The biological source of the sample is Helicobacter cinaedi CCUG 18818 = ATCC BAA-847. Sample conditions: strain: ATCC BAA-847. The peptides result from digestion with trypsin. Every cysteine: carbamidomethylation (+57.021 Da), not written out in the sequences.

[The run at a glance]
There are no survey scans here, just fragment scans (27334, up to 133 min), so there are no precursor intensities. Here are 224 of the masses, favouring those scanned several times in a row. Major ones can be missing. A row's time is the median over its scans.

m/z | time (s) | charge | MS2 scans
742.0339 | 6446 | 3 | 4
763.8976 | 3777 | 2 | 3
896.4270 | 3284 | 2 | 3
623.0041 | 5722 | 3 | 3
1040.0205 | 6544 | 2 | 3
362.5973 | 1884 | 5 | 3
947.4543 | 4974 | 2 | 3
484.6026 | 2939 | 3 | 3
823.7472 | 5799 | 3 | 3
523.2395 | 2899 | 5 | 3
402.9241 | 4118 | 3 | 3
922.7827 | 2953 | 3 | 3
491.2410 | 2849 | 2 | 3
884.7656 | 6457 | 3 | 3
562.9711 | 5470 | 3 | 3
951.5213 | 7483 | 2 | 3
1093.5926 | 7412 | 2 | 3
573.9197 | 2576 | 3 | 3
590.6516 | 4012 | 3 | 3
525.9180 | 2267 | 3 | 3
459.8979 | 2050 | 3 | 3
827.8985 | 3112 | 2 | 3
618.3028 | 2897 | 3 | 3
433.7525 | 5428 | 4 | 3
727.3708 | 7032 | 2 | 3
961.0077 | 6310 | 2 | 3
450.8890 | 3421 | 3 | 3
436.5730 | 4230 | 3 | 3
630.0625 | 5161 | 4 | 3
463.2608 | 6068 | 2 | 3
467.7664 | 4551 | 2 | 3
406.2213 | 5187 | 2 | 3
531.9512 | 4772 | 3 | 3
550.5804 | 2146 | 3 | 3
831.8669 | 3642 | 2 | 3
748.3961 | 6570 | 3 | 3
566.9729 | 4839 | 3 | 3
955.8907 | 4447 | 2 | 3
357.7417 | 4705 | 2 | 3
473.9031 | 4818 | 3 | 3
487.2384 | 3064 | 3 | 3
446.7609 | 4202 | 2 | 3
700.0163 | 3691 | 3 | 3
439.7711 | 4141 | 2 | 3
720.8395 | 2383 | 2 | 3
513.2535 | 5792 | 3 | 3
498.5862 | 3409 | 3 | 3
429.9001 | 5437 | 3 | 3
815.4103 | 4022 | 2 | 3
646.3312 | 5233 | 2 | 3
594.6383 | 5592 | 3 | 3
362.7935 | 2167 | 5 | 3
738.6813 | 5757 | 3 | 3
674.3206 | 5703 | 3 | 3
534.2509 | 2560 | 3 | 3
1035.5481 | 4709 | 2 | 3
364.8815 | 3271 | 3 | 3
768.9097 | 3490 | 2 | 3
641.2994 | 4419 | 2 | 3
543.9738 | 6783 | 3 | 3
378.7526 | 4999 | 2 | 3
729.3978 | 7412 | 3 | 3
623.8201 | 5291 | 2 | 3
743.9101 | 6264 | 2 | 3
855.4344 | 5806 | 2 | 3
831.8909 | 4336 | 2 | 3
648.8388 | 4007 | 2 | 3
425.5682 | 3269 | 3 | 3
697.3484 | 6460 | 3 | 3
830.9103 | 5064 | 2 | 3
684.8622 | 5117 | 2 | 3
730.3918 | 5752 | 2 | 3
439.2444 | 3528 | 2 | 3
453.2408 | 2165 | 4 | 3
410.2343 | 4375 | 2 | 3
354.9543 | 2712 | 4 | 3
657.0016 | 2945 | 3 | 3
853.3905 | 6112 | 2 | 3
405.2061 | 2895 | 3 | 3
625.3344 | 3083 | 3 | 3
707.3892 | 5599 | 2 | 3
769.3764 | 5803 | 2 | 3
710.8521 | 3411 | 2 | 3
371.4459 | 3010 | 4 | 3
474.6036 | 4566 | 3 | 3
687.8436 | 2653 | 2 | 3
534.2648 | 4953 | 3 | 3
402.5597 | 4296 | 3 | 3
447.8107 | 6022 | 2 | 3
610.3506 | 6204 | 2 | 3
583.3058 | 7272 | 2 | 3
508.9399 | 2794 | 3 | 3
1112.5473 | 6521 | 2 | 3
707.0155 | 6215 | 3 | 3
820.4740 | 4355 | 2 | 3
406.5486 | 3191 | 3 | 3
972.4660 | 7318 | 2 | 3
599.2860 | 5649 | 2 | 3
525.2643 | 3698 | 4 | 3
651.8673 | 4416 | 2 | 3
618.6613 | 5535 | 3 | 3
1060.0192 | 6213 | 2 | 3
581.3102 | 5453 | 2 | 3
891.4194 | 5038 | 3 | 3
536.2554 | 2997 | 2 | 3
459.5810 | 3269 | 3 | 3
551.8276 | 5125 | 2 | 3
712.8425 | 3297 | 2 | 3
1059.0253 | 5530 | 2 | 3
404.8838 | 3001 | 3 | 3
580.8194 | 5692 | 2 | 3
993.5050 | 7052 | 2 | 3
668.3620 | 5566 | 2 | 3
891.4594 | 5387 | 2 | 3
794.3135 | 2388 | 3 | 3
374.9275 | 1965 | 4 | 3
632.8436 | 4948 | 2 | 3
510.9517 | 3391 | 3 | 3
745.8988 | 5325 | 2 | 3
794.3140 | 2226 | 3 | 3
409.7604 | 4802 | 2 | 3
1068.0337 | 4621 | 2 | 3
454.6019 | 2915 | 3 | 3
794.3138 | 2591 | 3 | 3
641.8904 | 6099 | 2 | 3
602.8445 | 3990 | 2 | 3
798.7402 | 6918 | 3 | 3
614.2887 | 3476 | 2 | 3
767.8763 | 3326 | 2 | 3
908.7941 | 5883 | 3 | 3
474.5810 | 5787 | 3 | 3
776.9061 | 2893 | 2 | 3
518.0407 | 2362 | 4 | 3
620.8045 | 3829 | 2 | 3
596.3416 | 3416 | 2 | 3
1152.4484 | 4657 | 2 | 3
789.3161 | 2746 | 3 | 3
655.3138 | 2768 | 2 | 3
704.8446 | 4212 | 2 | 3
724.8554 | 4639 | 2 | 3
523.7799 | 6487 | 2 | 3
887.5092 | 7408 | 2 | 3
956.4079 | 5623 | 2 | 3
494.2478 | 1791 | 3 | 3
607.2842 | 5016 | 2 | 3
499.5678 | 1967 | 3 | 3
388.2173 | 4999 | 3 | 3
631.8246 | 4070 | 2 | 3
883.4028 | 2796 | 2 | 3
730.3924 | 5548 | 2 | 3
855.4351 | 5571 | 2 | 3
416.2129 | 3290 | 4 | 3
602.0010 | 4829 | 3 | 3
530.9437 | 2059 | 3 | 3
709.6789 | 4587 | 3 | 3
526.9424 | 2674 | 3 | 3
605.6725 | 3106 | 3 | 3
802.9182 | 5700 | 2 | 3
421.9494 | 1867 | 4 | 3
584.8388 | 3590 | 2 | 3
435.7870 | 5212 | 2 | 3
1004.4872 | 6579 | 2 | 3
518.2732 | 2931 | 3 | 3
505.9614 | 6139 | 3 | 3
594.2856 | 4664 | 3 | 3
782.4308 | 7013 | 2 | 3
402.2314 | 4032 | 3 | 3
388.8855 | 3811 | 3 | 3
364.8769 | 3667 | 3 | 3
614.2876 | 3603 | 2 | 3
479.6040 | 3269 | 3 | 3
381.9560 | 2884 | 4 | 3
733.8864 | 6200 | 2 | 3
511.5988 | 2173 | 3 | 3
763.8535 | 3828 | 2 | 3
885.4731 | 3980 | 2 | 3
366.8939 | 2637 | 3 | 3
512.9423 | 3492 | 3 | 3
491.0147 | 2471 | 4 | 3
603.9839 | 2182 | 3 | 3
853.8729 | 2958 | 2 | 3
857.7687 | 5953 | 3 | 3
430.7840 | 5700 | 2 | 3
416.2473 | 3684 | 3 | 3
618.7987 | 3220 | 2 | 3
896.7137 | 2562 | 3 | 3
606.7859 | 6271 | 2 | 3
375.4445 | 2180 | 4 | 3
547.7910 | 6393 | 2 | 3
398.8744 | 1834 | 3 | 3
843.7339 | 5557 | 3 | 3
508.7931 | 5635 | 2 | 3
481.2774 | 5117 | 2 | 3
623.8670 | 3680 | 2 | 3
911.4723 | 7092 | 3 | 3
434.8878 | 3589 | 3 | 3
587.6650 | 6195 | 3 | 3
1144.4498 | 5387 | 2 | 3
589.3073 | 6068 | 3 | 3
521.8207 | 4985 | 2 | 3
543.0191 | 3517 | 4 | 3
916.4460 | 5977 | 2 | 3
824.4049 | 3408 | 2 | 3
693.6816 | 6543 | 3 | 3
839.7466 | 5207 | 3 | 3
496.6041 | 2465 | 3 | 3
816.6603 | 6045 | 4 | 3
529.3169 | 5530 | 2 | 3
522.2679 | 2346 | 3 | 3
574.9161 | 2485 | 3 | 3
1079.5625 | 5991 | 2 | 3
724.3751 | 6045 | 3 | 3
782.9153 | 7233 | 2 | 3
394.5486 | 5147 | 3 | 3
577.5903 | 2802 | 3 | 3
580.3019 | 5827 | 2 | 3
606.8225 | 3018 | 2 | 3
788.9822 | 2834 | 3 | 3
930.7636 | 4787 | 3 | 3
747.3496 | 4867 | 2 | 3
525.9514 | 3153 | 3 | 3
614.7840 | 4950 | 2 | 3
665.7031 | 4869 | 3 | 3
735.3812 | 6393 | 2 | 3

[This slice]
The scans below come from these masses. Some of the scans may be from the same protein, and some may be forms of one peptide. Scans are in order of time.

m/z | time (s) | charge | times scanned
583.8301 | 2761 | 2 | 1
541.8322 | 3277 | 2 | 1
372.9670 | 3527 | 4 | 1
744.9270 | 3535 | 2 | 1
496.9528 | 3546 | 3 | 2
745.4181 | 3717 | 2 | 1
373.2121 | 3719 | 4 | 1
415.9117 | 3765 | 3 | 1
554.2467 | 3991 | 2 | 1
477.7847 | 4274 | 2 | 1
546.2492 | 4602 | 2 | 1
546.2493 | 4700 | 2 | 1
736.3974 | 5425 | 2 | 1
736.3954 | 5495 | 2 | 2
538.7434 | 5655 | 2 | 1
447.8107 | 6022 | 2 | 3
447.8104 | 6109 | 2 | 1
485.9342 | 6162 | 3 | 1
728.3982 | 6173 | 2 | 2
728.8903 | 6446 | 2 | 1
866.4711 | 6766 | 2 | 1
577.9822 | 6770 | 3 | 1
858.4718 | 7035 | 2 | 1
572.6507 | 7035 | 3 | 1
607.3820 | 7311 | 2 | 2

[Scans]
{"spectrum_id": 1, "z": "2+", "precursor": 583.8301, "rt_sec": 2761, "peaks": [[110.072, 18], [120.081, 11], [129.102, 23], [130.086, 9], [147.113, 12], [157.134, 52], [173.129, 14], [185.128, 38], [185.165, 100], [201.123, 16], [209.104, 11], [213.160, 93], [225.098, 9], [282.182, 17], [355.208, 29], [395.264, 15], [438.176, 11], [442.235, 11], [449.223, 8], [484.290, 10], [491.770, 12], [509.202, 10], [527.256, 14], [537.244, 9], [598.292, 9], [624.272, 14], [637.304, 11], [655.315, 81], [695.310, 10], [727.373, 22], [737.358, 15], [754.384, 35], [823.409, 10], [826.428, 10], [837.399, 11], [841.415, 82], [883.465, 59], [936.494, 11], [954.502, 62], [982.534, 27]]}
Assigned peaks: 110.072 [Imm-H]; 129.102 [y1-H2O]; 130.086 [y1-NH3]; 147.113 [y1]; 185.165 [a2]; 201.123 [y2-NH3]; 209.104 [internal-HA]; 213.160 [b2]; 355.208 [y3]; 395.264 [b4-H2O]; 527.256 [y5]; 598.292 [y6]; 637.304 [y7-H2O]; 655.315 [y7]; 737.358 [y8-NH3]; 754.384 [y8]; 823.409 [y9-H2O]; 841.415 [y9]; 936.494 [y10-H2O]; 954.502 [y10]
Possible peptides: {"IVISVGAGDHAK": "confident, 99%"}
Source protein: Large ribosomal subunit protein uL5 (rplE, A0AAI8QGK5)

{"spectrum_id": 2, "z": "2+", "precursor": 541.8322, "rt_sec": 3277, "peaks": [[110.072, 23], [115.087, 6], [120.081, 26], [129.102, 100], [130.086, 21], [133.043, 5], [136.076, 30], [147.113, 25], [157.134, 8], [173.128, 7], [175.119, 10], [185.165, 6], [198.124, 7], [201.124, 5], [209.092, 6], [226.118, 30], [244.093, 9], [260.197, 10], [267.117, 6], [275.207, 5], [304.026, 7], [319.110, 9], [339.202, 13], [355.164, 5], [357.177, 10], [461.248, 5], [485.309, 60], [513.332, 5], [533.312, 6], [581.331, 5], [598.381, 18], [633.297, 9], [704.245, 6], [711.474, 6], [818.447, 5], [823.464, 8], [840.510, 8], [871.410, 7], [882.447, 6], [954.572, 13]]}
Assigned peaks: 129.102 [y1-H2O]; 130.086 [y1-NH3]; 147.113 [y1]; 226.118 [b2-NH3]; 244.093 [internal-NE]; 260.197 [y2]; 339.202 [b6-H2O^2]; 355.164 [b3-NH3]; 357.177 [internal-NEI]; 485.309 [y4]; 533.312 [prec-NH3^2]; 581.331 [b5-NH3]; 598.381 [y5]; 711.474 [y6]; 823.464 [b7]; 840.510 [y7]; 954.572 [y8]
Possible peptides: {"KNEIIPQLK": "confident, 99%"}
Source protein: Large ribosomal subunit protein uL5 (rplE, A0AAI8QGK5)

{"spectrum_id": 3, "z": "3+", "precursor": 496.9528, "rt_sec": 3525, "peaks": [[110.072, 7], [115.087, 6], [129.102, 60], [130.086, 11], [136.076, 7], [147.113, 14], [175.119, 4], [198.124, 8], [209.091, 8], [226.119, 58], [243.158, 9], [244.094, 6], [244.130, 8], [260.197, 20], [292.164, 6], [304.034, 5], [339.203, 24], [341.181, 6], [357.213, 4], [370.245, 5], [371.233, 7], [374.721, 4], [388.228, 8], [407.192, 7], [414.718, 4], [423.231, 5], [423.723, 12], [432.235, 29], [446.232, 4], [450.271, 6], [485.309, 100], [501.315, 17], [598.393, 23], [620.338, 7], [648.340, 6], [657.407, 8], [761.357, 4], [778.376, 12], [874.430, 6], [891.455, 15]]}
Relative to scan 2, the neutral mass is about 406.19 Da heavier. Shared peaks include scan 2's y1, y2, y4 and y5.
Assigned peaks: 129.102 [y1-H2O]; 130.086 [y1-NH3]; 136.076 [Imm-Y]; 147.113 [y1]; 226.119 [b2-H2O]; 243.158 [y4^2]; 244.094 [internal-NE]; 244.130 [b2]; 260.197 [y2]; 292.164 [internal-KY]; 339.203 [internal-IPQ]; 370.245 [y3-H2O]; 371.233 [y3-NH3]; 407.192 [b3]; 446.232 [b7^2]; 485.309 [y4]; 598.393 [y5]; 778.376 [b6]; 874.430 [b7-NH3]; 891.455 [b7]
Possible peptides: {"DKYKNEIIPQLK": "confident, 99%"}
Source protein: Large ribosomal subunit protein uL5 (rplE, A0AAI8QGK5)

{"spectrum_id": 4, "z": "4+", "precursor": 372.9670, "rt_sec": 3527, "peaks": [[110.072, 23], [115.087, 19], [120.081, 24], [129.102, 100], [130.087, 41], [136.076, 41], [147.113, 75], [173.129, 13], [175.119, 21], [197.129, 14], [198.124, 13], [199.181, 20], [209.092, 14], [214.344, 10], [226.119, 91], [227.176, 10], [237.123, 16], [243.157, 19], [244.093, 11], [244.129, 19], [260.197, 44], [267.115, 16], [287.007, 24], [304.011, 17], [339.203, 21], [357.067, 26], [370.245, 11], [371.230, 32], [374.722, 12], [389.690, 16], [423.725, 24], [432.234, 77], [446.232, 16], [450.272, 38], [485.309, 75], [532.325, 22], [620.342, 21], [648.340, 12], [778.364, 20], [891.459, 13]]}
Same neutral mass as scan 3, in a different charge state and at about the same time. Recurring here: scan 3's b2, b6, b7, b7^2, y1, y2, y4 and y4^2.
Assigned peaks: 129.102 [y1-H2O]; 130.087 [y1-NH3]; 136.076 [Imm-Y]; 147.113 [y1]; 199.181 [internal-II-CO]; 226.119 [b2-H2O]; 227.176 [internal-II]; 243.157 [y4^2]; 244.093 [internal-NE]; 244.129 [b2]; 260.197 [y2]; 339.203 [internal-IPQ]; 370.245 [y3-H2O]; 371.230 [y3-NH3]; 389.690 [b6^2]; 446.232 [b7^2]; 485.309 [y4]; 778.364 [b6]; 891.459 [b7]
Possible peptides: {"DKYKNEIIPQLK": "confident, 99%"}
Source protein: Large ribosomal subunit protein uL5 (rplE, A0AAI8QGK5)

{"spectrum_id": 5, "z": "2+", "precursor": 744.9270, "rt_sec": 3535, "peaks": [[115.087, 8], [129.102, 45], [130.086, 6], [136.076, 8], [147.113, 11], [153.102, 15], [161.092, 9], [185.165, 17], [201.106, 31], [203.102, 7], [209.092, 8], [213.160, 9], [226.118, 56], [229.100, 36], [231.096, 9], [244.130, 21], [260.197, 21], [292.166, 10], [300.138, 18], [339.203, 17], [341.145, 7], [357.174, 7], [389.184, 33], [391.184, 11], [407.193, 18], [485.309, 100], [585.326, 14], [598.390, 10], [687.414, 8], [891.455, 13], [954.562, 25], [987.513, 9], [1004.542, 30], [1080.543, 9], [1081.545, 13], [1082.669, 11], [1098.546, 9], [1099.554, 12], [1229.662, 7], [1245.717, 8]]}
Same neutral mass as scan 4, at another charge and at about the same time. The peaks in common include that scan's b2, b7, y1, y2 and y4.
Assigned peaks: 129.102 [y1-H2O]; 130.086 [y1-NH3]; 136.076 [Imm-Y]; 147.113 [y1]; 226.118 [b2-H2O]; 244.130 [b2]; 260.197 [y2]; 292.166 [internal-KY]; 339.203 [internal-IPQ]; 357.174 [internal-NEI]; 389.184 [b3-H2O]; 407.193 [b3]; 485.309 [y4]; 598.390 [y5]; 687.414 [y11^2]; 891.455 [b7]; 954.562 [y8]; 987.513 [b8-NH3]; 1004.542 [b8]; 1229.662 [b10]; 1245.717 [y10]
Possible peptides: {"DKYKNEIIPQLK": "confident, 99%"}
Source protein: Large ribosomal subunit protein uL5 (rplE, A0AAI8QGK5)

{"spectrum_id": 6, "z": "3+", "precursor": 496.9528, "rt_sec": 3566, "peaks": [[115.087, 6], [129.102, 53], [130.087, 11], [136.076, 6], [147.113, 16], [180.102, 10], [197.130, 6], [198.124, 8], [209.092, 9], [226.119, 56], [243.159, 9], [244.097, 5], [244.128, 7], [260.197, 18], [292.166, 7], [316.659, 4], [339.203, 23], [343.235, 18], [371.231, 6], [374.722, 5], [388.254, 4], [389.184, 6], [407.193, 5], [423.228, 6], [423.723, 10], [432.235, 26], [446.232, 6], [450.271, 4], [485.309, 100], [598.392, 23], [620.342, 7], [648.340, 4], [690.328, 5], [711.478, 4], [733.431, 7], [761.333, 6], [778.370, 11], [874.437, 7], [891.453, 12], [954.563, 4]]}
The same precursor as scan 3. The peaks in common include that scan's b6, b7, b7^2, y1, y2, y4, y4^2 and y5.
Assigned peaks: 129.102 [y1-H2O]; 130.087 [y1-NH3]; 136.076 [Imm-Y]; 147.113 [y1]; 226.119 [b2-H2O]; 243.159 [y4^2]; 244.128 [b2]; 260.197 [y2]; 292.166 [internal-KY]; 316.659 [b5-NH3^2]; 339.203 [internal-IPQ]; 371.231 [y3-NH3]; 388.254 [y3]; 389.184 [b3-H2O]; 407.193 [b3]; 446.232 [b7^2]; 485.309 [y4]; 598.392 [y5]; 711.478 [y6]; 778.370 [b6]; 874.437 [b7-NH3]; 891.453 [b7]; 954.563 [y8]
Possible peptides: {"DKYKNEIIPQLK": "confident, 99%"}
Source protein: Large ribosomal subunit protein uL5 (rplE, A0AAI8QGK5)

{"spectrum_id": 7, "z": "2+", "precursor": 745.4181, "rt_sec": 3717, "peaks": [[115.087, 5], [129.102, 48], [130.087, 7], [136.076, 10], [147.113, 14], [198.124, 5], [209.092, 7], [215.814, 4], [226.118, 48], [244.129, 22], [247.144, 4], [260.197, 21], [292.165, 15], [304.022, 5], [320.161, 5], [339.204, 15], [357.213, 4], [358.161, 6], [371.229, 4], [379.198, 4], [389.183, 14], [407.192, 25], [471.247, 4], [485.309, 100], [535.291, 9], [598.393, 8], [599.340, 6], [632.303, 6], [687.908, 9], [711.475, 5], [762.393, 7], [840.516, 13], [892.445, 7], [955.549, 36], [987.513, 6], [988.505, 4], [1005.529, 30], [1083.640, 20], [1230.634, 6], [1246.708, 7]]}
Compared with scan 5, the neutral mass is about 0.98 Da heavier. Recurring here: that scan's b2, b3, y1, y2, y4 and y5. Moved by the same mass: scan 5's b7 to 892.445, b8 to 1005.529, b10 to 1230.634, y8 to 955.549, y10 to 1246.708.
Assigned peaks: 129.102 [y1-H2O]; 130.087 [y1-NH3]; 136.076 [Imm-Y]; 147.113 [y1]; 226.118 [b2-H2O]; 244.129 [b2]; 260.197 [y2]; 292.165 [internal-KY]; 339.204 [internal-IPQ]; 358.161 [internal-N[Deamidated]EI]; 371.229 [y3-NH3]; 379.198 [a3]; 389.183 [b3-H2O]; 407.192 [b3]; 471.247 [internal-N[Deamidated]EII]; 485.309 [y4]; 535.291 [b4]; 598.393 [y5]; 632.303 [b5-H2O]; 687.908 [y11^2]; 711.475 [y6]; 840.516 [y7]; 892.445 [b7]; 955.549 [y8]; 987.513 [b8-H2O]; 988.505 [b8-NH3]; 1005.529 [b8]; 1083.640 [y9]; 1230.634 [b10]; 1246.708 [y10]
Possible peptides: {"DKYKN[Deamidated]EIIPQLK": "confident, 99%"}
Source protein: Large ribosomal subunit protein uL5 (rplE, A0AAI8QGK5)

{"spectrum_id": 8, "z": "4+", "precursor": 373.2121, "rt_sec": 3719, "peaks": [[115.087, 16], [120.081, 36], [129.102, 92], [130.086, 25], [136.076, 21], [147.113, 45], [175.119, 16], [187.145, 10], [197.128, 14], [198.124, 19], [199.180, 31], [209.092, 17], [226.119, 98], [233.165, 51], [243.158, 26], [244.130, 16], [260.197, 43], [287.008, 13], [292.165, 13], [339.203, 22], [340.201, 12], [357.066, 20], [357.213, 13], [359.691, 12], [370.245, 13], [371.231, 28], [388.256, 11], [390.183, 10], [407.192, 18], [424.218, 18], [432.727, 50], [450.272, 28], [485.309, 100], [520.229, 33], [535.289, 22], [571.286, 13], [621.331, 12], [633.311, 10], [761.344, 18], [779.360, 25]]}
Same neutral mass as scan 7, at another charge and at about the same time. Shared peaks include that scan's b2, b3, b4, y1, y2 and y4.
Assigned peaks: 129.102 [y1-H2O]; 130.086 [y1-NH3]; 136.076 [Imm-Y]; 147.113 [y1]; 226.119 [b2-H2O]; 243.158 [y4^2]; 244.130 [b2]; 260.197 [y2]; 292.165 [internal-KY]; 339.203 [internal-IPQ]; 370.245 [y3-H2O]; 371.231 [y3-NH3]; 388.256 [y3]; 390.183 [b6^2]; 407.192 [b3]; 485.309 [y4]; 535.289 [b4]; 761.344 [b6-H2O]; 779.360 [b6]
Possible peptides: {"DKYKN[Deamidated]EIIPQLK": "probable, 95%"}
Source protein: Large ribosomal subunit protein uL5 (rplE, A0AAI8QGK5)

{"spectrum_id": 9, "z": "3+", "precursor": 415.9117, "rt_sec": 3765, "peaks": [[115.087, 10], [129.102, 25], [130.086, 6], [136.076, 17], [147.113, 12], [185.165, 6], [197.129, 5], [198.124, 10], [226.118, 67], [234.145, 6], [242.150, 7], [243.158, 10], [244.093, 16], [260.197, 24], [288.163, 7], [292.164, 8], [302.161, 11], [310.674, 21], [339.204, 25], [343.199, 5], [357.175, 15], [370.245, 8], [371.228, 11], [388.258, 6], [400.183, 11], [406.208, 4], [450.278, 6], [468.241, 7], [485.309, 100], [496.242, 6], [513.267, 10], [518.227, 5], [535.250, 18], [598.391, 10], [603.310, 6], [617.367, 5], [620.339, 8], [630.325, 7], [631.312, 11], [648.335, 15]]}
Compared with scan 2, the neutral mass is about 163.06 Da heavier. The peaks in common include that scan's y1, y2, y4 and y5.
Assigned peaks: 129.102 [y1-H2O]; 130.086 [y1-NH3]; 136.076 [Imm-Y]; 147.113 [y1]; 198.124 [internal-PQ-CO]; 226.118 [internal-PQ]; 242.150 [internal-QL]; 243.158 [y4^2]; 244.093 [internal-NE]; 260.197 [y2]; 292.164 [b2]; 339.204 [internal-IPQ]; 357.175 [internal-NEI]; 370.245 [y3-H2O]; 371.228 [y3-NH3]; 388.258 [y3]; 406.208 [b3]; 485.309 [y4]; 518.227 [b4-NH3]; 535.250 [b4]; 598.391 [y5]; 620.339 [a5]; 630.325 [b5-H2O]; 631.312 [b5-NH3]; 648.335 [b5]
Possible peptides: {"YKNEIIPQLK": "confident, 99%"}
Source protein: Large ribosomal subunit protein uL5 (rplE, A0AAI8QGK5)

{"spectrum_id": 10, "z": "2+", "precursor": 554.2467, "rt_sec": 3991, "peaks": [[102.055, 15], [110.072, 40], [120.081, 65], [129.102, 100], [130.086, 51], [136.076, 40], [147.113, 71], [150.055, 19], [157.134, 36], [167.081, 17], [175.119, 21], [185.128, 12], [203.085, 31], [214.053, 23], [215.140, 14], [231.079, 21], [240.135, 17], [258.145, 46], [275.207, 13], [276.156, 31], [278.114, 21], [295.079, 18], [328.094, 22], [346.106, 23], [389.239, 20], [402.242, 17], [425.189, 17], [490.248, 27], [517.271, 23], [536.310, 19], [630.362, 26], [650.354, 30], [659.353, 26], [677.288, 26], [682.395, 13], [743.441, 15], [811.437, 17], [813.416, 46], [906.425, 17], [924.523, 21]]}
Assigned peaks: 102.055 [Imm-E]; 120.081 [Imm-F]; 129.102 [y1-H2O]; 130.086 [y1-NH3]; 136.076 [Imm-Y]; 147.113 [y1]; 231.079 [b2-CH4SO]; 258.145 [y2-H2O]; 276.156 [y2]; 295.079 [b2]; 389.239 [y3]; 536.310 [y4]; 650.354 [y5]; 813.416 [y6]
Possible peptides: {"M[Oxidation]M[Oxidation]YNFLEK": "confident, 99%"}
Source protein: Large ribosomal subunit protein uL5 (rplE, A0AAI8QGK5)

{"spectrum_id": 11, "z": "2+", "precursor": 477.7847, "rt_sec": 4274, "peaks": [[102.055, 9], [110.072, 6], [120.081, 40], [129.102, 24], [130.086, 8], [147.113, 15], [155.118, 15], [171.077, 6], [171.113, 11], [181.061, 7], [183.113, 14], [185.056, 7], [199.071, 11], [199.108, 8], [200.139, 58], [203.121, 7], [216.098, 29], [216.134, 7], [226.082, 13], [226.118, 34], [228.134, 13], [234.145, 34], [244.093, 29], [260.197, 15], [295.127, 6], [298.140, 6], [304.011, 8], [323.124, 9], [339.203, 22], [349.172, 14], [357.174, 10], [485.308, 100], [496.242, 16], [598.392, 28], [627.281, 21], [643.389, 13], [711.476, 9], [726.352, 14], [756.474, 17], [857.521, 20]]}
Relative to scan 2, the neutral mass is about 128.09 Da lighter. Recurring here: scan 2's y1, y2, y4, y5 and y6.
Assigned peaks: 102.055 [Imm-E]; 129.102 [y1-H2O]; 130.086 [y1-NH3]; 147.113 [y1]; 216.098 [a2]; 226.082 [b2-H2O]; 244.093 [b2]; 260.197 [y2]; 339.203 [internal-IPQ]; 357.174 [b3]; 485.308 [y4]; 598.392 [y5]; 711.476 [y6]
Possible peptides: {"NEIIPQLK": "confident, 99%"}
Source protein: Large ribosomal subunit protein uL5 (rplE, A0AAI8QGK5)

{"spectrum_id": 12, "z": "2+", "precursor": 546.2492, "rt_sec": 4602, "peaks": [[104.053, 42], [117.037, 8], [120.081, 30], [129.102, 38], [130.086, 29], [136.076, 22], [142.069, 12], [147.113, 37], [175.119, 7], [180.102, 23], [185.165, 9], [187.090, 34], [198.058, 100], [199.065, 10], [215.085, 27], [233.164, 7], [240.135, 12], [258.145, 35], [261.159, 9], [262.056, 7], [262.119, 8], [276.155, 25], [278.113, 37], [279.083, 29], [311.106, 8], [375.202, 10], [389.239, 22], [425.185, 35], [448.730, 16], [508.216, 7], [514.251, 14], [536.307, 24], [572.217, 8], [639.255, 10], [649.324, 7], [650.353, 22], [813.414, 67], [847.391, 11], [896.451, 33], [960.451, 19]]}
Compared with scan 10, the neutral mass is about 16.00 Da lighter. The peaks in common include that scan's y1, y2, y3, y4, y5 and y6. Moved by the same mass: scan 10's b2 to 279.083.
Assigned peaks: 104.053 [Imm-M]; 120.081 [Imm-F]; 129.102 [y1-H2O]; 130.086 [y1-NH3]; 136.076 [Imm-Y]; 147.113 [y1]; 215.085 [b2-CH4SO]; 233.164 [internal-FL-CO]; 258.145 [y2-H2O]; 261.159 [internal-FL]; 262.119 [internal-NF]; 276.155 [y2]; 278.113 [internal-YN]; 279.083 [b2]; 311.106 [internal-M[Oxidation]Y]; 375.202 [internal-NFL]; 389.239 [y3]; 425.185 [internal-YNF]; 514.251 [prec-CH4SO^2]; 536.307 [y4]; 572.217 [internal-M[Oxidation]YNF]; 639.255 [b5-CH4SO]; 650.353 [y5]; 813.414 [y6]; 896.451 [y7-CH4SO]; 960.451 [y7]
Possible peptides: {"MM[Oxidation]YNFLEK": "probable, 95%"}
Source protein: Large ribosomal subunit protein uL5 (rplE, A0AAI8QGK5)

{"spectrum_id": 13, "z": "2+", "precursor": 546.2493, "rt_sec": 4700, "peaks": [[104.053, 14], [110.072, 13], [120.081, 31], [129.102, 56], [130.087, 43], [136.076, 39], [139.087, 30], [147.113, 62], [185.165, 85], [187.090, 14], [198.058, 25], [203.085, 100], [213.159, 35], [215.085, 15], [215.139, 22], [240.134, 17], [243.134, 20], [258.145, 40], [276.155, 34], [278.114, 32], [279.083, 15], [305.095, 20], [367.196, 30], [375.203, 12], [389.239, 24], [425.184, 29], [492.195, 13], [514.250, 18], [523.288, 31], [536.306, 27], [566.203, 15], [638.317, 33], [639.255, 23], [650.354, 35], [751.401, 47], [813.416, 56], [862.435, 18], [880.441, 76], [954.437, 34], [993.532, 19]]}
The same precursor as scan 12, but 2 min later. A modification may sit on another residue here, which would move the fragments between the two sites. Recurring here: scan 12's b2, y1, y2, y3, y4, y5 and y6.
Assigned peaks: 104.053 [Imm-M]; 120.081 [Imm-F]; 129.102 [y1-H2O]; 130.087 [y1-NH3]; 136.076 [Imm-Y]; 147.113 [y1]; 215.085 [b2-CH4SO]; 258.145 [y2-H2O]; 276.155 [y2]; 279.083 [b2]; 375.203 [internal-NFL]; 389.239 [y3]; 425.184 [internal-YNF]; 492.195 [b4-CH4SO]; 514.250 [prec-CH4SO^2]; 536.306 [y4]; 639.255 [b5-CH4SO]; 650.354 [y5]; 813.416 [y6]
Possible peptides: {"M[Oxidation]MYNFLEK": "likely, 65%", "MM[Oxidation]YNFLEK": "unlikely, 35%"}
Positional isomers that this scan does not fully resolve.
Source protein: Large ribosomal subunit protein uL5 (rplE, A0AAI8QGK5)

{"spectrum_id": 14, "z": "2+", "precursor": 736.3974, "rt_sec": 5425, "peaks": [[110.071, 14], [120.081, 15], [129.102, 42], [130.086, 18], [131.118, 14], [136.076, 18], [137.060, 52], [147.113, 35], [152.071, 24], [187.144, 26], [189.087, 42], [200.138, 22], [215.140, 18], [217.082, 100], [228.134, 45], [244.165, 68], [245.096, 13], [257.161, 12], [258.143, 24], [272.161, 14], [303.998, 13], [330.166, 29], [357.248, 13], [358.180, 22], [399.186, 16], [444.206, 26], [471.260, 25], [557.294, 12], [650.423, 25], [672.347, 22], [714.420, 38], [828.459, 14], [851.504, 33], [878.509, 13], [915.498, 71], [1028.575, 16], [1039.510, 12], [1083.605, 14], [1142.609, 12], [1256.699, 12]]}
Assigned peaks: 129.102 [y1-H2O]; 130.086 [y1-NH3]; 147.113 [y1]; 189.087 [a2]; 200.138 [internal-LN-CO]; 217.082 [b2]; 228.134 [internal-LN]; 244.165 [y2]; 245.096 [internal-PM[Oxidation]]; 330.166 [b3]; 357.248 [y3]; 358.180 [internal-PM[Oxidation]L]; 444.206 [b4]; 471.260 [internal-PM[Oxidation]LL]; 557.294 [b5]; 650.423 [y6-CH4SO]; 714.420 [y6]; 828.459 [y7]; 915.498 [y8]; 1028.575 [y9]; 1142.609 [y10]
Possible peptides: {"SELNISNPM[Oxidation]LLPK": "confident, 99%"}
Source protein: Large ribosomal subunit protein uL5 (rplE, A0AAI8QGK5)

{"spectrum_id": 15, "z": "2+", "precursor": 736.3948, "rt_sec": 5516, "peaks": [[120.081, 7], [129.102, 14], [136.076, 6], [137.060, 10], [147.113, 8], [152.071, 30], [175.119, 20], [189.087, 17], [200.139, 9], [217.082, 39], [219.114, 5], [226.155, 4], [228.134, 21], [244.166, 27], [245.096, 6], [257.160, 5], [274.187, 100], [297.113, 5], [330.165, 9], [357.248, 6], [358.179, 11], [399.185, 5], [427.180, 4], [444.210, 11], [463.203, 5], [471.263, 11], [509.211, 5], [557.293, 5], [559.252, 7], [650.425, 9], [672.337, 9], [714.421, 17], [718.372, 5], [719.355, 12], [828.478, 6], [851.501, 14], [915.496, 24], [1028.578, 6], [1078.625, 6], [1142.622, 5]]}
Same precursor as scan 14, but 2 min later. Shared peaks include that scan's b5, y1, y2, y3, y6, y8, y9 and y10.
Assigned peaks: 129.102 [y1-H2O]; 147.113 [y1]; 189.087 [a2]; 217.082 [b2]; 226.155 [y2-H2O]; 244.166 [y2]; 330.165 [b3]; 357.248 [y3]; 358.179 [internal-PM[Oxidation]L]; 427.180 [b4-NH3]; 444.210 [b4]; 471.263 [internal-PM[Oxidation]LL]; 557.293 [b5]; 650.425 [y6-CH4SO]; 714.421 [y6]; 851.501 [y8-CH4SO]; 915.496 [y8]; 1028.578 [y9]; 1078.625 [y10-CH4SO]; 1142.622 [y10]
Possible peptides: {"SELNISNPM[Oxidation]LLPK": "confident, 99%"}
Source protein: Large ribosomal subunit protein uL5 (rplE, A0AAI8QGK5)

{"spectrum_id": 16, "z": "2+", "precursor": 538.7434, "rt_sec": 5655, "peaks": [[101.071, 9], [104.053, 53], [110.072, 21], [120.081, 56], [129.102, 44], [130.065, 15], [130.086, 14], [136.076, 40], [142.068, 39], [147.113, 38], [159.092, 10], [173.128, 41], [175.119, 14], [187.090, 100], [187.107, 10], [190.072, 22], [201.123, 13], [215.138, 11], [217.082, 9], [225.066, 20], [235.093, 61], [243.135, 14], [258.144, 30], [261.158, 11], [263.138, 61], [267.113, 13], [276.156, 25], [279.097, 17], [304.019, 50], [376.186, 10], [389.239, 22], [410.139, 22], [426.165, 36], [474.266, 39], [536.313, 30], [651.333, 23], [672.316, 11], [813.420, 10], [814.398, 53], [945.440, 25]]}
Against scan 12, this peptide measures about 15.01 Da lighter. Shared peaks include scan 12's y1, y2, y3 and y4. Shifted by that mass: scan 12's y7 to 945.440.
Assigned peaks: 104.053 [Imm-M]; 120.081 [Imm-F]; 129.102 [y1-H2O]; 130.086 [y1-NH3]; 136.076 [Imm-Y]; 147.113 [y1]; 215.138 [internal-LE-CO]; 235.093 [a2]; 243.135 [internal-LE]; 258.144 [y2-H2O]; 261.158 [internal-FL]; 276.156 [y2]; 279.097 [internal-YN[Deamidated]]; 376.186 [internal-N[Deamidated]FL]; 389.239 [y3]; 410.139 [internal-MYN[Deamidated]]; 426.165 [internal-YN[Deamidated]F]; 536.313 [y4]; 651.333 [y5]; 814.398 [y6]; 945.440 [y7]
Possible peptides: {"MMYN[Deamidated]FLEK": "confident, 99%"}
Source protein: Large ribosomal subunit protein uL5 (rplE, A0AAI8QGK5)

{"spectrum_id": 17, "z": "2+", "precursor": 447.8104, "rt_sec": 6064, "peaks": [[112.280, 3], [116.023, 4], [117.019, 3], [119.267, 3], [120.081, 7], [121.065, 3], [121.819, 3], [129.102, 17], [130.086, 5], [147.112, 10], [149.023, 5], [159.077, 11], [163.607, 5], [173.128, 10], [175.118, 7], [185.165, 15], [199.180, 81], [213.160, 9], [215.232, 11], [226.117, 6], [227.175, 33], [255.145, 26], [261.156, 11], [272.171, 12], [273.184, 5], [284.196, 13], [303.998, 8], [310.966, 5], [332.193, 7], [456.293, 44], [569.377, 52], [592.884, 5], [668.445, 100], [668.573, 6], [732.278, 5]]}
Assigned peaks: 175.118 [y1]; 185.165 [internal-IV-CO]; 199.180 [a2]; 213.160 [internal-IV]; 227.175 [b2]; 255.145 [y2-NH3]; 272.171 [y2]; 284.196 [internal-VIA]; 456.293 [y4]; 569.377 [y5]; 668.445 [y6]
Possible peptides: {"LIVIALPR": "confident, 99%"}
Source protein: Large ribosomal subunit protein uL5 (rplE, A0AAI8QGK5)

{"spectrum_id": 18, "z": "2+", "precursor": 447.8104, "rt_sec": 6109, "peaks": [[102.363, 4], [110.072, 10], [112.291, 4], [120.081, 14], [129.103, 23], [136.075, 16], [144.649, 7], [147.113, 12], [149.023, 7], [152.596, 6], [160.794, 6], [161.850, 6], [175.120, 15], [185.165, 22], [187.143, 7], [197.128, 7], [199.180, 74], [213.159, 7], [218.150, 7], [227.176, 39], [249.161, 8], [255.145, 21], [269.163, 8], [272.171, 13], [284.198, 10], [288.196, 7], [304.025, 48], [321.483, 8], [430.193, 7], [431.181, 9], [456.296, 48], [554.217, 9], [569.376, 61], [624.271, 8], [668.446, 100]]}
Same precursor as scan 17. Shared peaks include scan 17's b2, y1, y2, y4, y5 and y6.
Assigned peaks: 175.120 [y1]; 185.165 [internal-IV-CO]; 199.180 [a2]; 213.159 [internal-IV]; 227.176 [b2]; 255.145 [y2-NH3]; 272.171 [y2]; 284.198 [internal-VIA]; 456.296 [y4]; 569.376 [y5]; 668.446 [y6]
Possible peptides: {"LIVIALPR": "confident, 99%"}
Source protein: Large ribosomal subunit protein uL5 (rplE, A0AAI8QGK5)

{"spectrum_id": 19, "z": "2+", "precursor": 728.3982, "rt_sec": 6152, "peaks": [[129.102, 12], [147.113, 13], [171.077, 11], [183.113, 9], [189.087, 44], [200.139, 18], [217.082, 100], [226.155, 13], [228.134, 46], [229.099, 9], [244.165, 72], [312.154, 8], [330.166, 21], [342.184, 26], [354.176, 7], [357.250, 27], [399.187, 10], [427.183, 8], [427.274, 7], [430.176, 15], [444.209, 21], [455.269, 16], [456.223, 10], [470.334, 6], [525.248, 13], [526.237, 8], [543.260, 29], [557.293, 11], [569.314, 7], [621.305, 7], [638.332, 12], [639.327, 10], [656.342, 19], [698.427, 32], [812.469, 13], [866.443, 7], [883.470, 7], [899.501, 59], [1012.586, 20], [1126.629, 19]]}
Against scan 15, the neutral mass is about 15.99 Da lighter. The peaks in common include that scan's b2, b3, b4, b5, y1, y2 and y3. Moved by the same mass: scan 15's y6 to 698.427, y8 to 899.501, y9 to 1012.586, y10 to 1126.629.
Assigned peaks: 129.102 [y1-H2O]; 147.113 [y1]; 189.087 [a2]; 200.139 [internal-LN-CO]; 217.082 [b2]; 226.155 [y2-H2O]; 228.134 [internal-LN]; 229.099 [internal-PM]; 244.165 [y2]; 312.154 [b3-H2O]; 330.166 [b3]; 342.184 [internal-PML]; 357.250 [y3]; 427.183 [b4-NH3]; 430.176 [internal-SNPM]; 444.209 [b4]; 455.269 [internal-PMLL]; 470.334 [y4]; 557.293 [b5]; 698.427 [y6]; 812.469 [y7]; 899.501 [y8]; 1012.586 [y9]; 1126.629 [y10]
Possible peptides: {"SELNISNPMLLPK": "confident, 99%"}
Source protein: Large ribosomal subunit protein uL5 (rplE, A0AAI8QGK5)

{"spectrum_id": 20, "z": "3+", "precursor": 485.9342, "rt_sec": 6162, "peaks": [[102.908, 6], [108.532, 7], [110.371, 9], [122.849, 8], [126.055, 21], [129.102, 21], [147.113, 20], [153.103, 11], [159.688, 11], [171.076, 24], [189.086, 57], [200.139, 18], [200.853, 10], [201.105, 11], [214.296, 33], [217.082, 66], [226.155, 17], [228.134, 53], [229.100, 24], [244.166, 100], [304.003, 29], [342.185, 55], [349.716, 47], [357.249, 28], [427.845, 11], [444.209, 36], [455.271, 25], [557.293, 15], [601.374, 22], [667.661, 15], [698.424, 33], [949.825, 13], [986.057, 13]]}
Same neutral mass as scan 19, at another charge and at about the same time. Shared peaks include scan 19's b2, b4, b5, y1, y2, y3 and y6.
Assigned peaks: 129.102 [y1-H2O]; 147.113 [y1]; 189.086 [a2]; 200.139 [internal-LN-CO]; 201.105 [internal-PM-CO]; 217.082 [b2]; 226.155 [y2-H2O]; 228.134 [internal-LN]; 229.100 [internal-PM]; 244.166 [y2]; 342.185 [internal-PML]; 349.716 [y6^2]; 357.249 [y3]; 444.209 [b4]; 455.271 [internal-PMLL]; 557.293 [b5]; 601.374 [y5]; 698.424 [y6]
Possible peptides: {"SELNISNPMLLPK": "confident, 99%"}
Source protein: Large ribosomal subunit protein uL5 (rplE, A0AAI8QGK5)

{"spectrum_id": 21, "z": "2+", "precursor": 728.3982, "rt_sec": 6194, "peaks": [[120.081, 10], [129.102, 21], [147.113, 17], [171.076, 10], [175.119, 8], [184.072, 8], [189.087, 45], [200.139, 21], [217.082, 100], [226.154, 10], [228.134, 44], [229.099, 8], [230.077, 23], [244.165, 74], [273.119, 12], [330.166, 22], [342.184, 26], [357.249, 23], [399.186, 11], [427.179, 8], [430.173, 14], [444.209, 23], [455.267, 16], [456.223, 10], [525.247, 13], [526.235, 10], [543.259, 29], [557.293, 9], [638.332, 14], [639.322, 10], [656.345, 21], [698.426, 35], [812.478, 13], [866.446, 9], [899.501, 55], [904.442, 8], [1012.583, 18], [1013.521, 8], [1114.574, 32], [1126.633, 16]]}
Same precursor as scan 19. Recurring here: that scan's b5, y1, y2, y3, y6, y8, y9 and y10.
Assigned peaks: 129.102 [y1-H2O]; 147.113 [y1]; 189.087 [a2]; 200.139 [internal-LN-CO]; 217.082 [b2]; 226.154 [y2-H2O]; 228.134 [internal-LN]; 229.099 [internal-PM]; 244.165 [y2]; 330.166 [b3]; 342.184 [internal-PML]; 357.249 [y3]; 427.179 [b4-NH3]; 430.173 [internal-SNPM]; 444.209 [b4]; 455.267 [internal-PMLL]; 557.293 [b5]; 698.426 [y6]; 899.501 [y8]; 1012.583 [y9]; 1126.633 [y10]
Possible peptides: {"SELNISNPMLLPK": "confident, 99%"}
Source protein: Large ribosomal subunit protein uL5 (rplE, A0AAI8QGK5)

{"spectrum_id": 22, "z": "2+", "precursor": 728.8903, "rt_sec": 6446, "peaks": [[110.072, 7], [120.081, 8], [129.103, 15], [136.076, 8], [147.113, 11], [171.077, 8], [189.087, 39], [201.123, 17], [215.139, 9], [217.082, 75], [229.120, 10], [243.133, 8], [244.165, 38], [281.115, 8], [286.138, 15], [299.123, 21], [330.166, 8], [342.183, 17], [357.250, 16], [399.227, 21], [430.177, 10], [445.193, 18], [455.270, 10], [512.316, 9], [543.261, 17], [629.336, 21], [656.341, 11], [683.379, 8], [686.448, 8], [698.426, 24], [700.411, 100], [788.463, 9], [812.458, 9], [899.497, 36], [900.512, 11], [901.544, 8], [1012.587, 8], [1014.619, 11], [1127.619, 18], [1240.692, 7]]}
Relative to scan 19, this peptide measures about 0.98 Da heavier. Recurring here: that scan's b2, b3, y1, y2, y3, y6, y8 and y9. Moved by the same mass: scan 19's b4 to 445.193, y10 to 1127.619.
Assigned peaks: 129.103 [y1-H2O]; 147.113 [y1]; 189.087 [a2]; 201.123 [internal-IS]; 215.139 [internal-EL-CO]; 217.082 [b2]; 229.120 [internal-LN[Deamidated]]; 243.133 [internal-EL]; 244.165 [y2]; 330.166 [b3]; 342.183 [internal-PML]; 357.250 [y3]; 430.177 [internal-SNPM]; 445.193 [b4]; 455.270 [internal-PMLL]; 698.426 [y6]; 899.497 [y8]; 1012.587 [y9]; 1127.619 [y10]; 1240.692 [y11]
Possible peptides: {"SELN[Deamidated]ISNPMLLPK": "confident, 99%"}
Source protein: Large ribosomal subunit protein uL5 (rplE, A0AAI8QGK5)

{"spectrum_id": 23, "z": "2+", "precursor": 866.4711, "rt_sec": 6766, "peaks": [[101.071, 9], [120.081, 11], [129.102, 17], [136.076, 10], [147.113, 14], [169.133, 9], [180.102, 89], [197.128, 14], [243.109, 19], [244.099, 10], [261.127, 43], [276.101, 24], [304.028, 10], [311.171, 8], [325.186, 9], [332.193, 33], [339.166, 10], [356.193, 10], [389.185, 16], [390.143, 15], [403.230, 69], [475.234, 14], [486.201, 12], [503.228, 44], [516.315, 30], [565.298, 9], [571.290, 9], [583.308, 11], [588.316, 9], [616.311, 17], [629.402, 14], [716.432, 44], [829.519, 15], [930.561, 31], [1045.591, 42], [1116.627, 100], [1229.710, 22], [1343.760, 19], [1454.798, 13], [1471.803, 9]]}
Assigned peaks: 101.071 [Imm-Q]; 129.102 [y1-H2O]; 147.113 [y1]; 197.128 [b2-CH4SO]; 243.109 [internal-QN]; 261.127 [b2]; 276.101 [internal-M[Oxidation]Q]; 325.186 [b3-CH4SO]; 332.193 [y3]; 356.193 [internal-QNI]; 389.185 [b3]; 390.143 [internal-M[Oxidation]QN]; 403.230 [y4]; 475.234 [a4]; 486.201 [b4-NH3]; 503.228 [b4]; 516.315 [y5]; 588.316 [a5]; 616.311 [b5]; 629.402 [y6]; 716.432 [y7]; 829.519 [y8]; 930.561 [y9]; 1045.591 [y10]; 1116.627 [y11]; 1229.710 [y12]; 1343.760 [y13]; 1454.798 [y14-NH3]; 1471.803 [y14]
Possible peptides: {"IM[Oxidation]QNIADTISLIAGQK": "confident, 99%"}
Source protein: Large ribosomal subunit protein uL5 (rplE, A0AAI8QGK5)

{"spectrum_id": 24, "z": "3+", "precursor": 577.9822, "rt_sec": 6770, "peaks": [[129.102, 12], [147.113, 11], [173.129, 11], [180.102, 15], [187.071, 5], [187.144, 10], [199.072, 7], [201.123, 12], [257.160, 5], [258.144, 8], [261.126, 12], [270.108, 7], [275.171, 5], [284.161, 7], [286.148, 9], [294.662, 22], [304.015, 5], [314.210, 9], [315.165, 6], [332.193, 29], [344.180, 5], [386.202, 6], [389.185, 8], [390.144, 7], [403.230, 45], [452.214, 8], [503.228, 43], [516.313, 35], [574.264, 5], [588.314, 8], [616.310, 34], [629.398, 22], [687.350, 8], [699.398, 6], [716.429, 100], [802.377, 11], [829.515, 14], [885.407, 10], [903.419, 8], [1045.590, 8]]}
Same neutral mass as scan 23, in a different charge state and at about the same time. Recurring here: scan 23's y1, y3, y4, y5, y6, y7, y8 and y10.
Assigned peaks: 129.102 [y1-H2O]; 147.113 [y1]; 173.129 [internal-IS-CO]; 187.071 [internal-AD]; 201.123 [internal-IS]; 257.160 [y2-H2O]; 258.144 [y2-NH3]; 261.126 [b2]; 275.171 [y2]; 314.210 [internal-ISL]; 315.165 [y3-NH3]; 332.193 [y3]; 386.202 [y4-NH3]; 389.185 [b3]; 390.144 [internal-M[Oxidation]QN]; 403.230 [y4]; 503.228 [b4]; 516.313 [y5]; 588.314 [a5]; 616.310 [b5]; 629.398 [y6]; 687.350 [b6]; 699.398 [y7-NH3]; 716.429 [y7]; 802.377 [b7]; 829.515 [y8]; 885.407 [b8-H2O]; 903.419 [b8]; 1045.590 [y10]
Possible peptides: {"IM[Oxidation]QNIADTISLIAGQK": "confident, 99%"}
Source protein: Large ribosomal subunit protein uL5 (rplE, A0AAI8QGK5)

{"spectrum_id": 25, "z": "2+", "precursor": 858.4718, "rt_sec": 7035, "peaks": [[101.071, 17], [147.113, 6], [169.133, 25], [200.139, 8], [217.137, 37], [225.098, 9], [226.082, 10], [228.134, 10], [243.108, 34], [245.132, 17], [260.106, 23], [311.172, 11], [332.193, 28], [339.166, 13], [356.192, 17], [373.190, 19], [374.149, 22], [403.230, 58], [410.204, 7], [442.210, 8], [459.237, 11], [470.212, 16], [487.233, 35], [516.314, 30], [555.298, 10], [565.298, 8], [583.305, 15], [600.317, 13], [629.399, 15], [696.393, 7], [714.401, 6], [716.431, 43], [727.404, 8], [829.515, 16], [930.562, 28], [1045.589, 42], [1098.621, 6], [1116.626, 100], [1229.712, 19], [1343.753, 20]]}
Relative to scan 24, this peptide measures about 16.00 Da lighter. Recurring here: that scan's y1, y3, y4, y5, y6, y7, y8 and y10. Shifted by that mass: scan 24's b2 to 245.132, b3 to 373.190, b4 to 487.233, b5 to 600.317.
Assigned peaks: 101.071 [Imm-Q]; 147.113 [y1]; 200.139 [internal-NI-CO]; 217.137 [a2]; 228.134 [internal-NI]; 243.108 [internal-QN]; 245.132 [b2]; 260.106 [internal-MQ]; 332.193 [y3]; 356.192 [internal-QNI]; 373.190 [b3]; 374.149 [internal-MQN]; 403.230 [y4]; 459.237 [a4]; 487.233 [b4]; 516.314 [y5]; 600.317 [b5]; 629.399 [y6]; 716.431 [y7]; 727.404 [y14-H2O^2]; 829.515 [y8]; 930.562 [y9]; 1045.589 [y10]; 1098.621 [y11-H2O]; 1116.626 [y11]; 1229.712 [y12]; 1343.753 [y13]
Possible peptides: {"IMQNIADTISLIAGQK": "confident, 99%"}
Source protein: Large ribosomal subunit protein uL5 (rplE, A0AAI8QGK5)

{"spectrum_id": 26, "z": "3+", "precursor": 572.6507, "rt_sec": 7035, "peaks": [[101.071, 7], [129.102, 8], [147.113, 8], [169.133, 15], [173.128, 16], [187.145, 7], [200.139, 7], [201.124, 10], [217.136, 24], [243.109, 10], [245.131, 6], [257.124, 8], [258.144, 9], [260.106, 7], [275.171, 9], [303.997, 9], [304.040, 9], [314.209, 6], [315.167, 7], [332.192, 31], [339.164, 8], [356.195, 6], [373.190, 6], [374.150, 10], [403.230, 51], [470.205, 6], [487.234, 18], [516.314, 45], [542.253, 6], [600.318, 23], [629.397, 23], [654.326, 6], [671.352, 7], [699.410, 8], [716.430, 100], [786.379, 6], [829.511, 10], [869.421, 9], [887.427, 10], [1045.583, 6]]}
Same neutral mass as scan 25, in a different charge state and at about the same time. The peaks in common include scan 25's y1, y3, y4, y5, y6, y7, y8 and y10.
Assigned peaks: 101.071 [Imm-Q]; 129.102 [y1-H2O]; 147.113 [y1]; 173.128 [internal-IS-CO]; 201.124 [internal-IS]; 217.136 [a2]; 243.109 [internal-QN]; 245.131 [b2]; 257.124 [internal-AGQ]; 258.144 [y2-NH3]; 260.106 [internal-MQ]; 275.171 [y2]; 314.209 [internal-ISL]; 315.167 [y3-NH3]; 332.192 [y3]; 356.195 [internal-QNI]; 373.190 [b3]; 374.150 [internal-MQN]; 403.230 [y4]; 470.205 [b4-NH3]; 487.234 [b4]; 516.314 [y5]; 600.318 [b5]; 629.397 [y6]; 654.326 [b6-NH3]; 671.352 [b6]; 699.410 [y7-NH3]; 716.430 [y7]; 786.379 [b7]; 829.511 [y8]; 869.421 [b8-H2O]; 887.427 [b8]; 1045.583 [y10]
Possible peptides: {"IMQNIADTISLIAGQK": "confident, 99%"}
Source protein: Large ribosomal subunit protein uL5 (rplE, A0AAI8QGK5)

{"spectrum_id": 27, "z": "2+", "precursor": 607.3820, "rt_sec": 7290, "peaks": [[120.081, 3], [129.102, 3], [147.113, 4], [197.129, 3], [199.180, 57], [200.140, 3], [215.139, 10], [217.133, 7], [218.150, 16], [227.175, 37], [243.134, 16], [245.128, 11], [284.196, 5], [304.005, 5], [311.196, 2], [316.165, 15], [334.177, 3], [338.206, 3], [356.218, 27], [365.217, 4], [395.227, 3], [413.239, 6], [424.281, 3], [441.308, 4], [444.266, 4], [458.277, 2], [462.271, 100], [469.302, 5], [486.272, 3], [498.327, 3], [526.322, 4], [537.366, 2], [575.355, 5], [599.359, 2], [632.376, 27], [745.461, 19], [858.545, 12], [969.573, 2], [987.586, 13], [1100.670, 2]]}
Assigned peaks: 120.081 [Imm-F]; 129.102 [y1-H2O]; 147.113 [y1]; 199.180 [a2]; 200.140 [y2-H2O]; 215.139 [internal-LE-CO]; 217.133 [internal-PF-CO]; 218.150 [y2]; 227.175 [b2]; 243.134 [internal-LE]; 245.128 [internal-PF]; 284.196 [internal-LLG]; 316.165 [internal-PFA]; 338.206 [b3-H2O]; 356.218 [b3]; 365.217 [y3]; 413.239 [internal-ELLG]; 441.308 [a4]; 462.271 [y4]; 469.302 [b4]; 575.355 [y5]; 632.376 [y6]; 745.461 [y7]; 858.545 [y8]; 969.573 [y9-H2O]; 987.586 [y9]; 1100.670 [y10]
Possible peptides: {"LLELLGIPFAK": "confident, 99%"}
Source protein: Large ribosomal subunit protein uL5 (rplE, A0AAI8QGK5)

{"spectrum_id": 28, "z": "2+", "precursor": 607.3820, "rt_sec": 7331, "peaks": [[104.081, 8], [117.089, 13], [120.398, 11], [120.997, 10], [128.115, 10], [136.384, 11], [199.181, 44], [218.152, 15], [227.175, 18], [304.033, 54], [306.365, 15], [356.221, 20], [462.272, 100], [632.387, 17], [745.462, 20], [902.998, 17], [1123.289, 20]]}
Same precursor as scan 27. Shared peaks include that scan's b2, b3, y2, y4, y6 and y7.
Assigned peaks: 199.181 [a2]; 218.152 [y2]; 227.175 [b2]; 356.221 [b3]; 462.272 [y4]; 632.387 [y6]; 745.462 [y7]
Possible peptides: {"LLELLGIPFAK": "confident, 99%"}
Source protein: Large ribosomal subunit protein uL5 (rplE, A0AAI8QGK5)

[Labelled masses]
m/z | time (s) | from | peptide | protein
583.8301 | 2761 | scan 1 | IVISVGAGDHAK | rplE
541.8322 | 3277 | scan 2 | KNEIIPQLK | rplE
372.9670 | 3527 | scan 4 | DKYKNEIIPQLK | rplE
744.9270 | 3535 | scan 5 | DKYKNEIIPQLK | rplE
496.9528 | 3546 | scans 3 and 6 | DKYKNEIIPQLK | rplE
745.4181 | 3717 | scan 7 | DKYKN[Deamidated]EIIPQLK | rplE
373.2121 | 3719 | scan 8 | DKYKN[Deamidated]EIIPQLK | rplE
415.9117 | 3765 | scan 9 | YKNEIIPQLK | rplE
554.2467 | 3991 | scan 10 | M[Oxidation]M[Oxidation]YNFLEK | rplE
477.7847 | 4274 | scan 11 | NEIIPQLK | rplE
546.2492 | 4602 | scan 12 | MM[Oxidation]YNFLEK | rplE
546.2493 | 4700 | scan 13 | M[Oxidation]MYNFLEK (site uncertain) | rplE
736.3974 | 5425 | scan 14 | SELNISNPM[Oxidation]LLPK | rplE
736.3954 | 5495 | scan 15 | SELNISNPM[Oxidation]LLPK | rplE
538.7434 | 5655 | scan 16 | MMYN[Deamidated]FLEK | rplE
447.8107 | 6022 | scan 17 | LIVIALPR | rplE
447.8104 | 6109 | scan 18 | LIVIALPR | rplE
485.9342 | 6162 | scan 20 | SELNISNPMLLPK | rplE
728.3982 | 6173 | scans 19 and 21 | SELNISNPMLLPK | rplE
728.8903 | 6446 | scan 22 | SELN[Deamidated]ISNPMLLPK | rplE
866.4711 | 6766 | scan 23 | IM[Oxidation]QNIADTISLIAGQK | rplE
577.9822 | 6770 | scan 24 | IM[Oxidation]QNIADTISLIAGQK | rplE
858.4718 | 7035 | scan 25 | IMQNIADTISLIAGQK | rplE
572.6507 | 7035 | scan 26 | IMQNIADTISLIAGQK | rplE
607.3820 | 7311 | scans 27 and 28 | LLELLGIPFAK | rplE

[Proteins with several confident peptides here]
- Scans 1, 2, 3, 4, 5, 6, 7, 8, 9, 10, 11, 12, 13, 14, 15, 16, 17, 18, 19, 20, 21, 22, 23, 24, 25, 26, 27 and 28: 10 peptides of Large ribosomal subunit protein uL5 (rplE, A0AAI8QGK5). These scans cover residues 6-30, 34-45, 49-64, 95-110 and 169-179 of its 181 residues.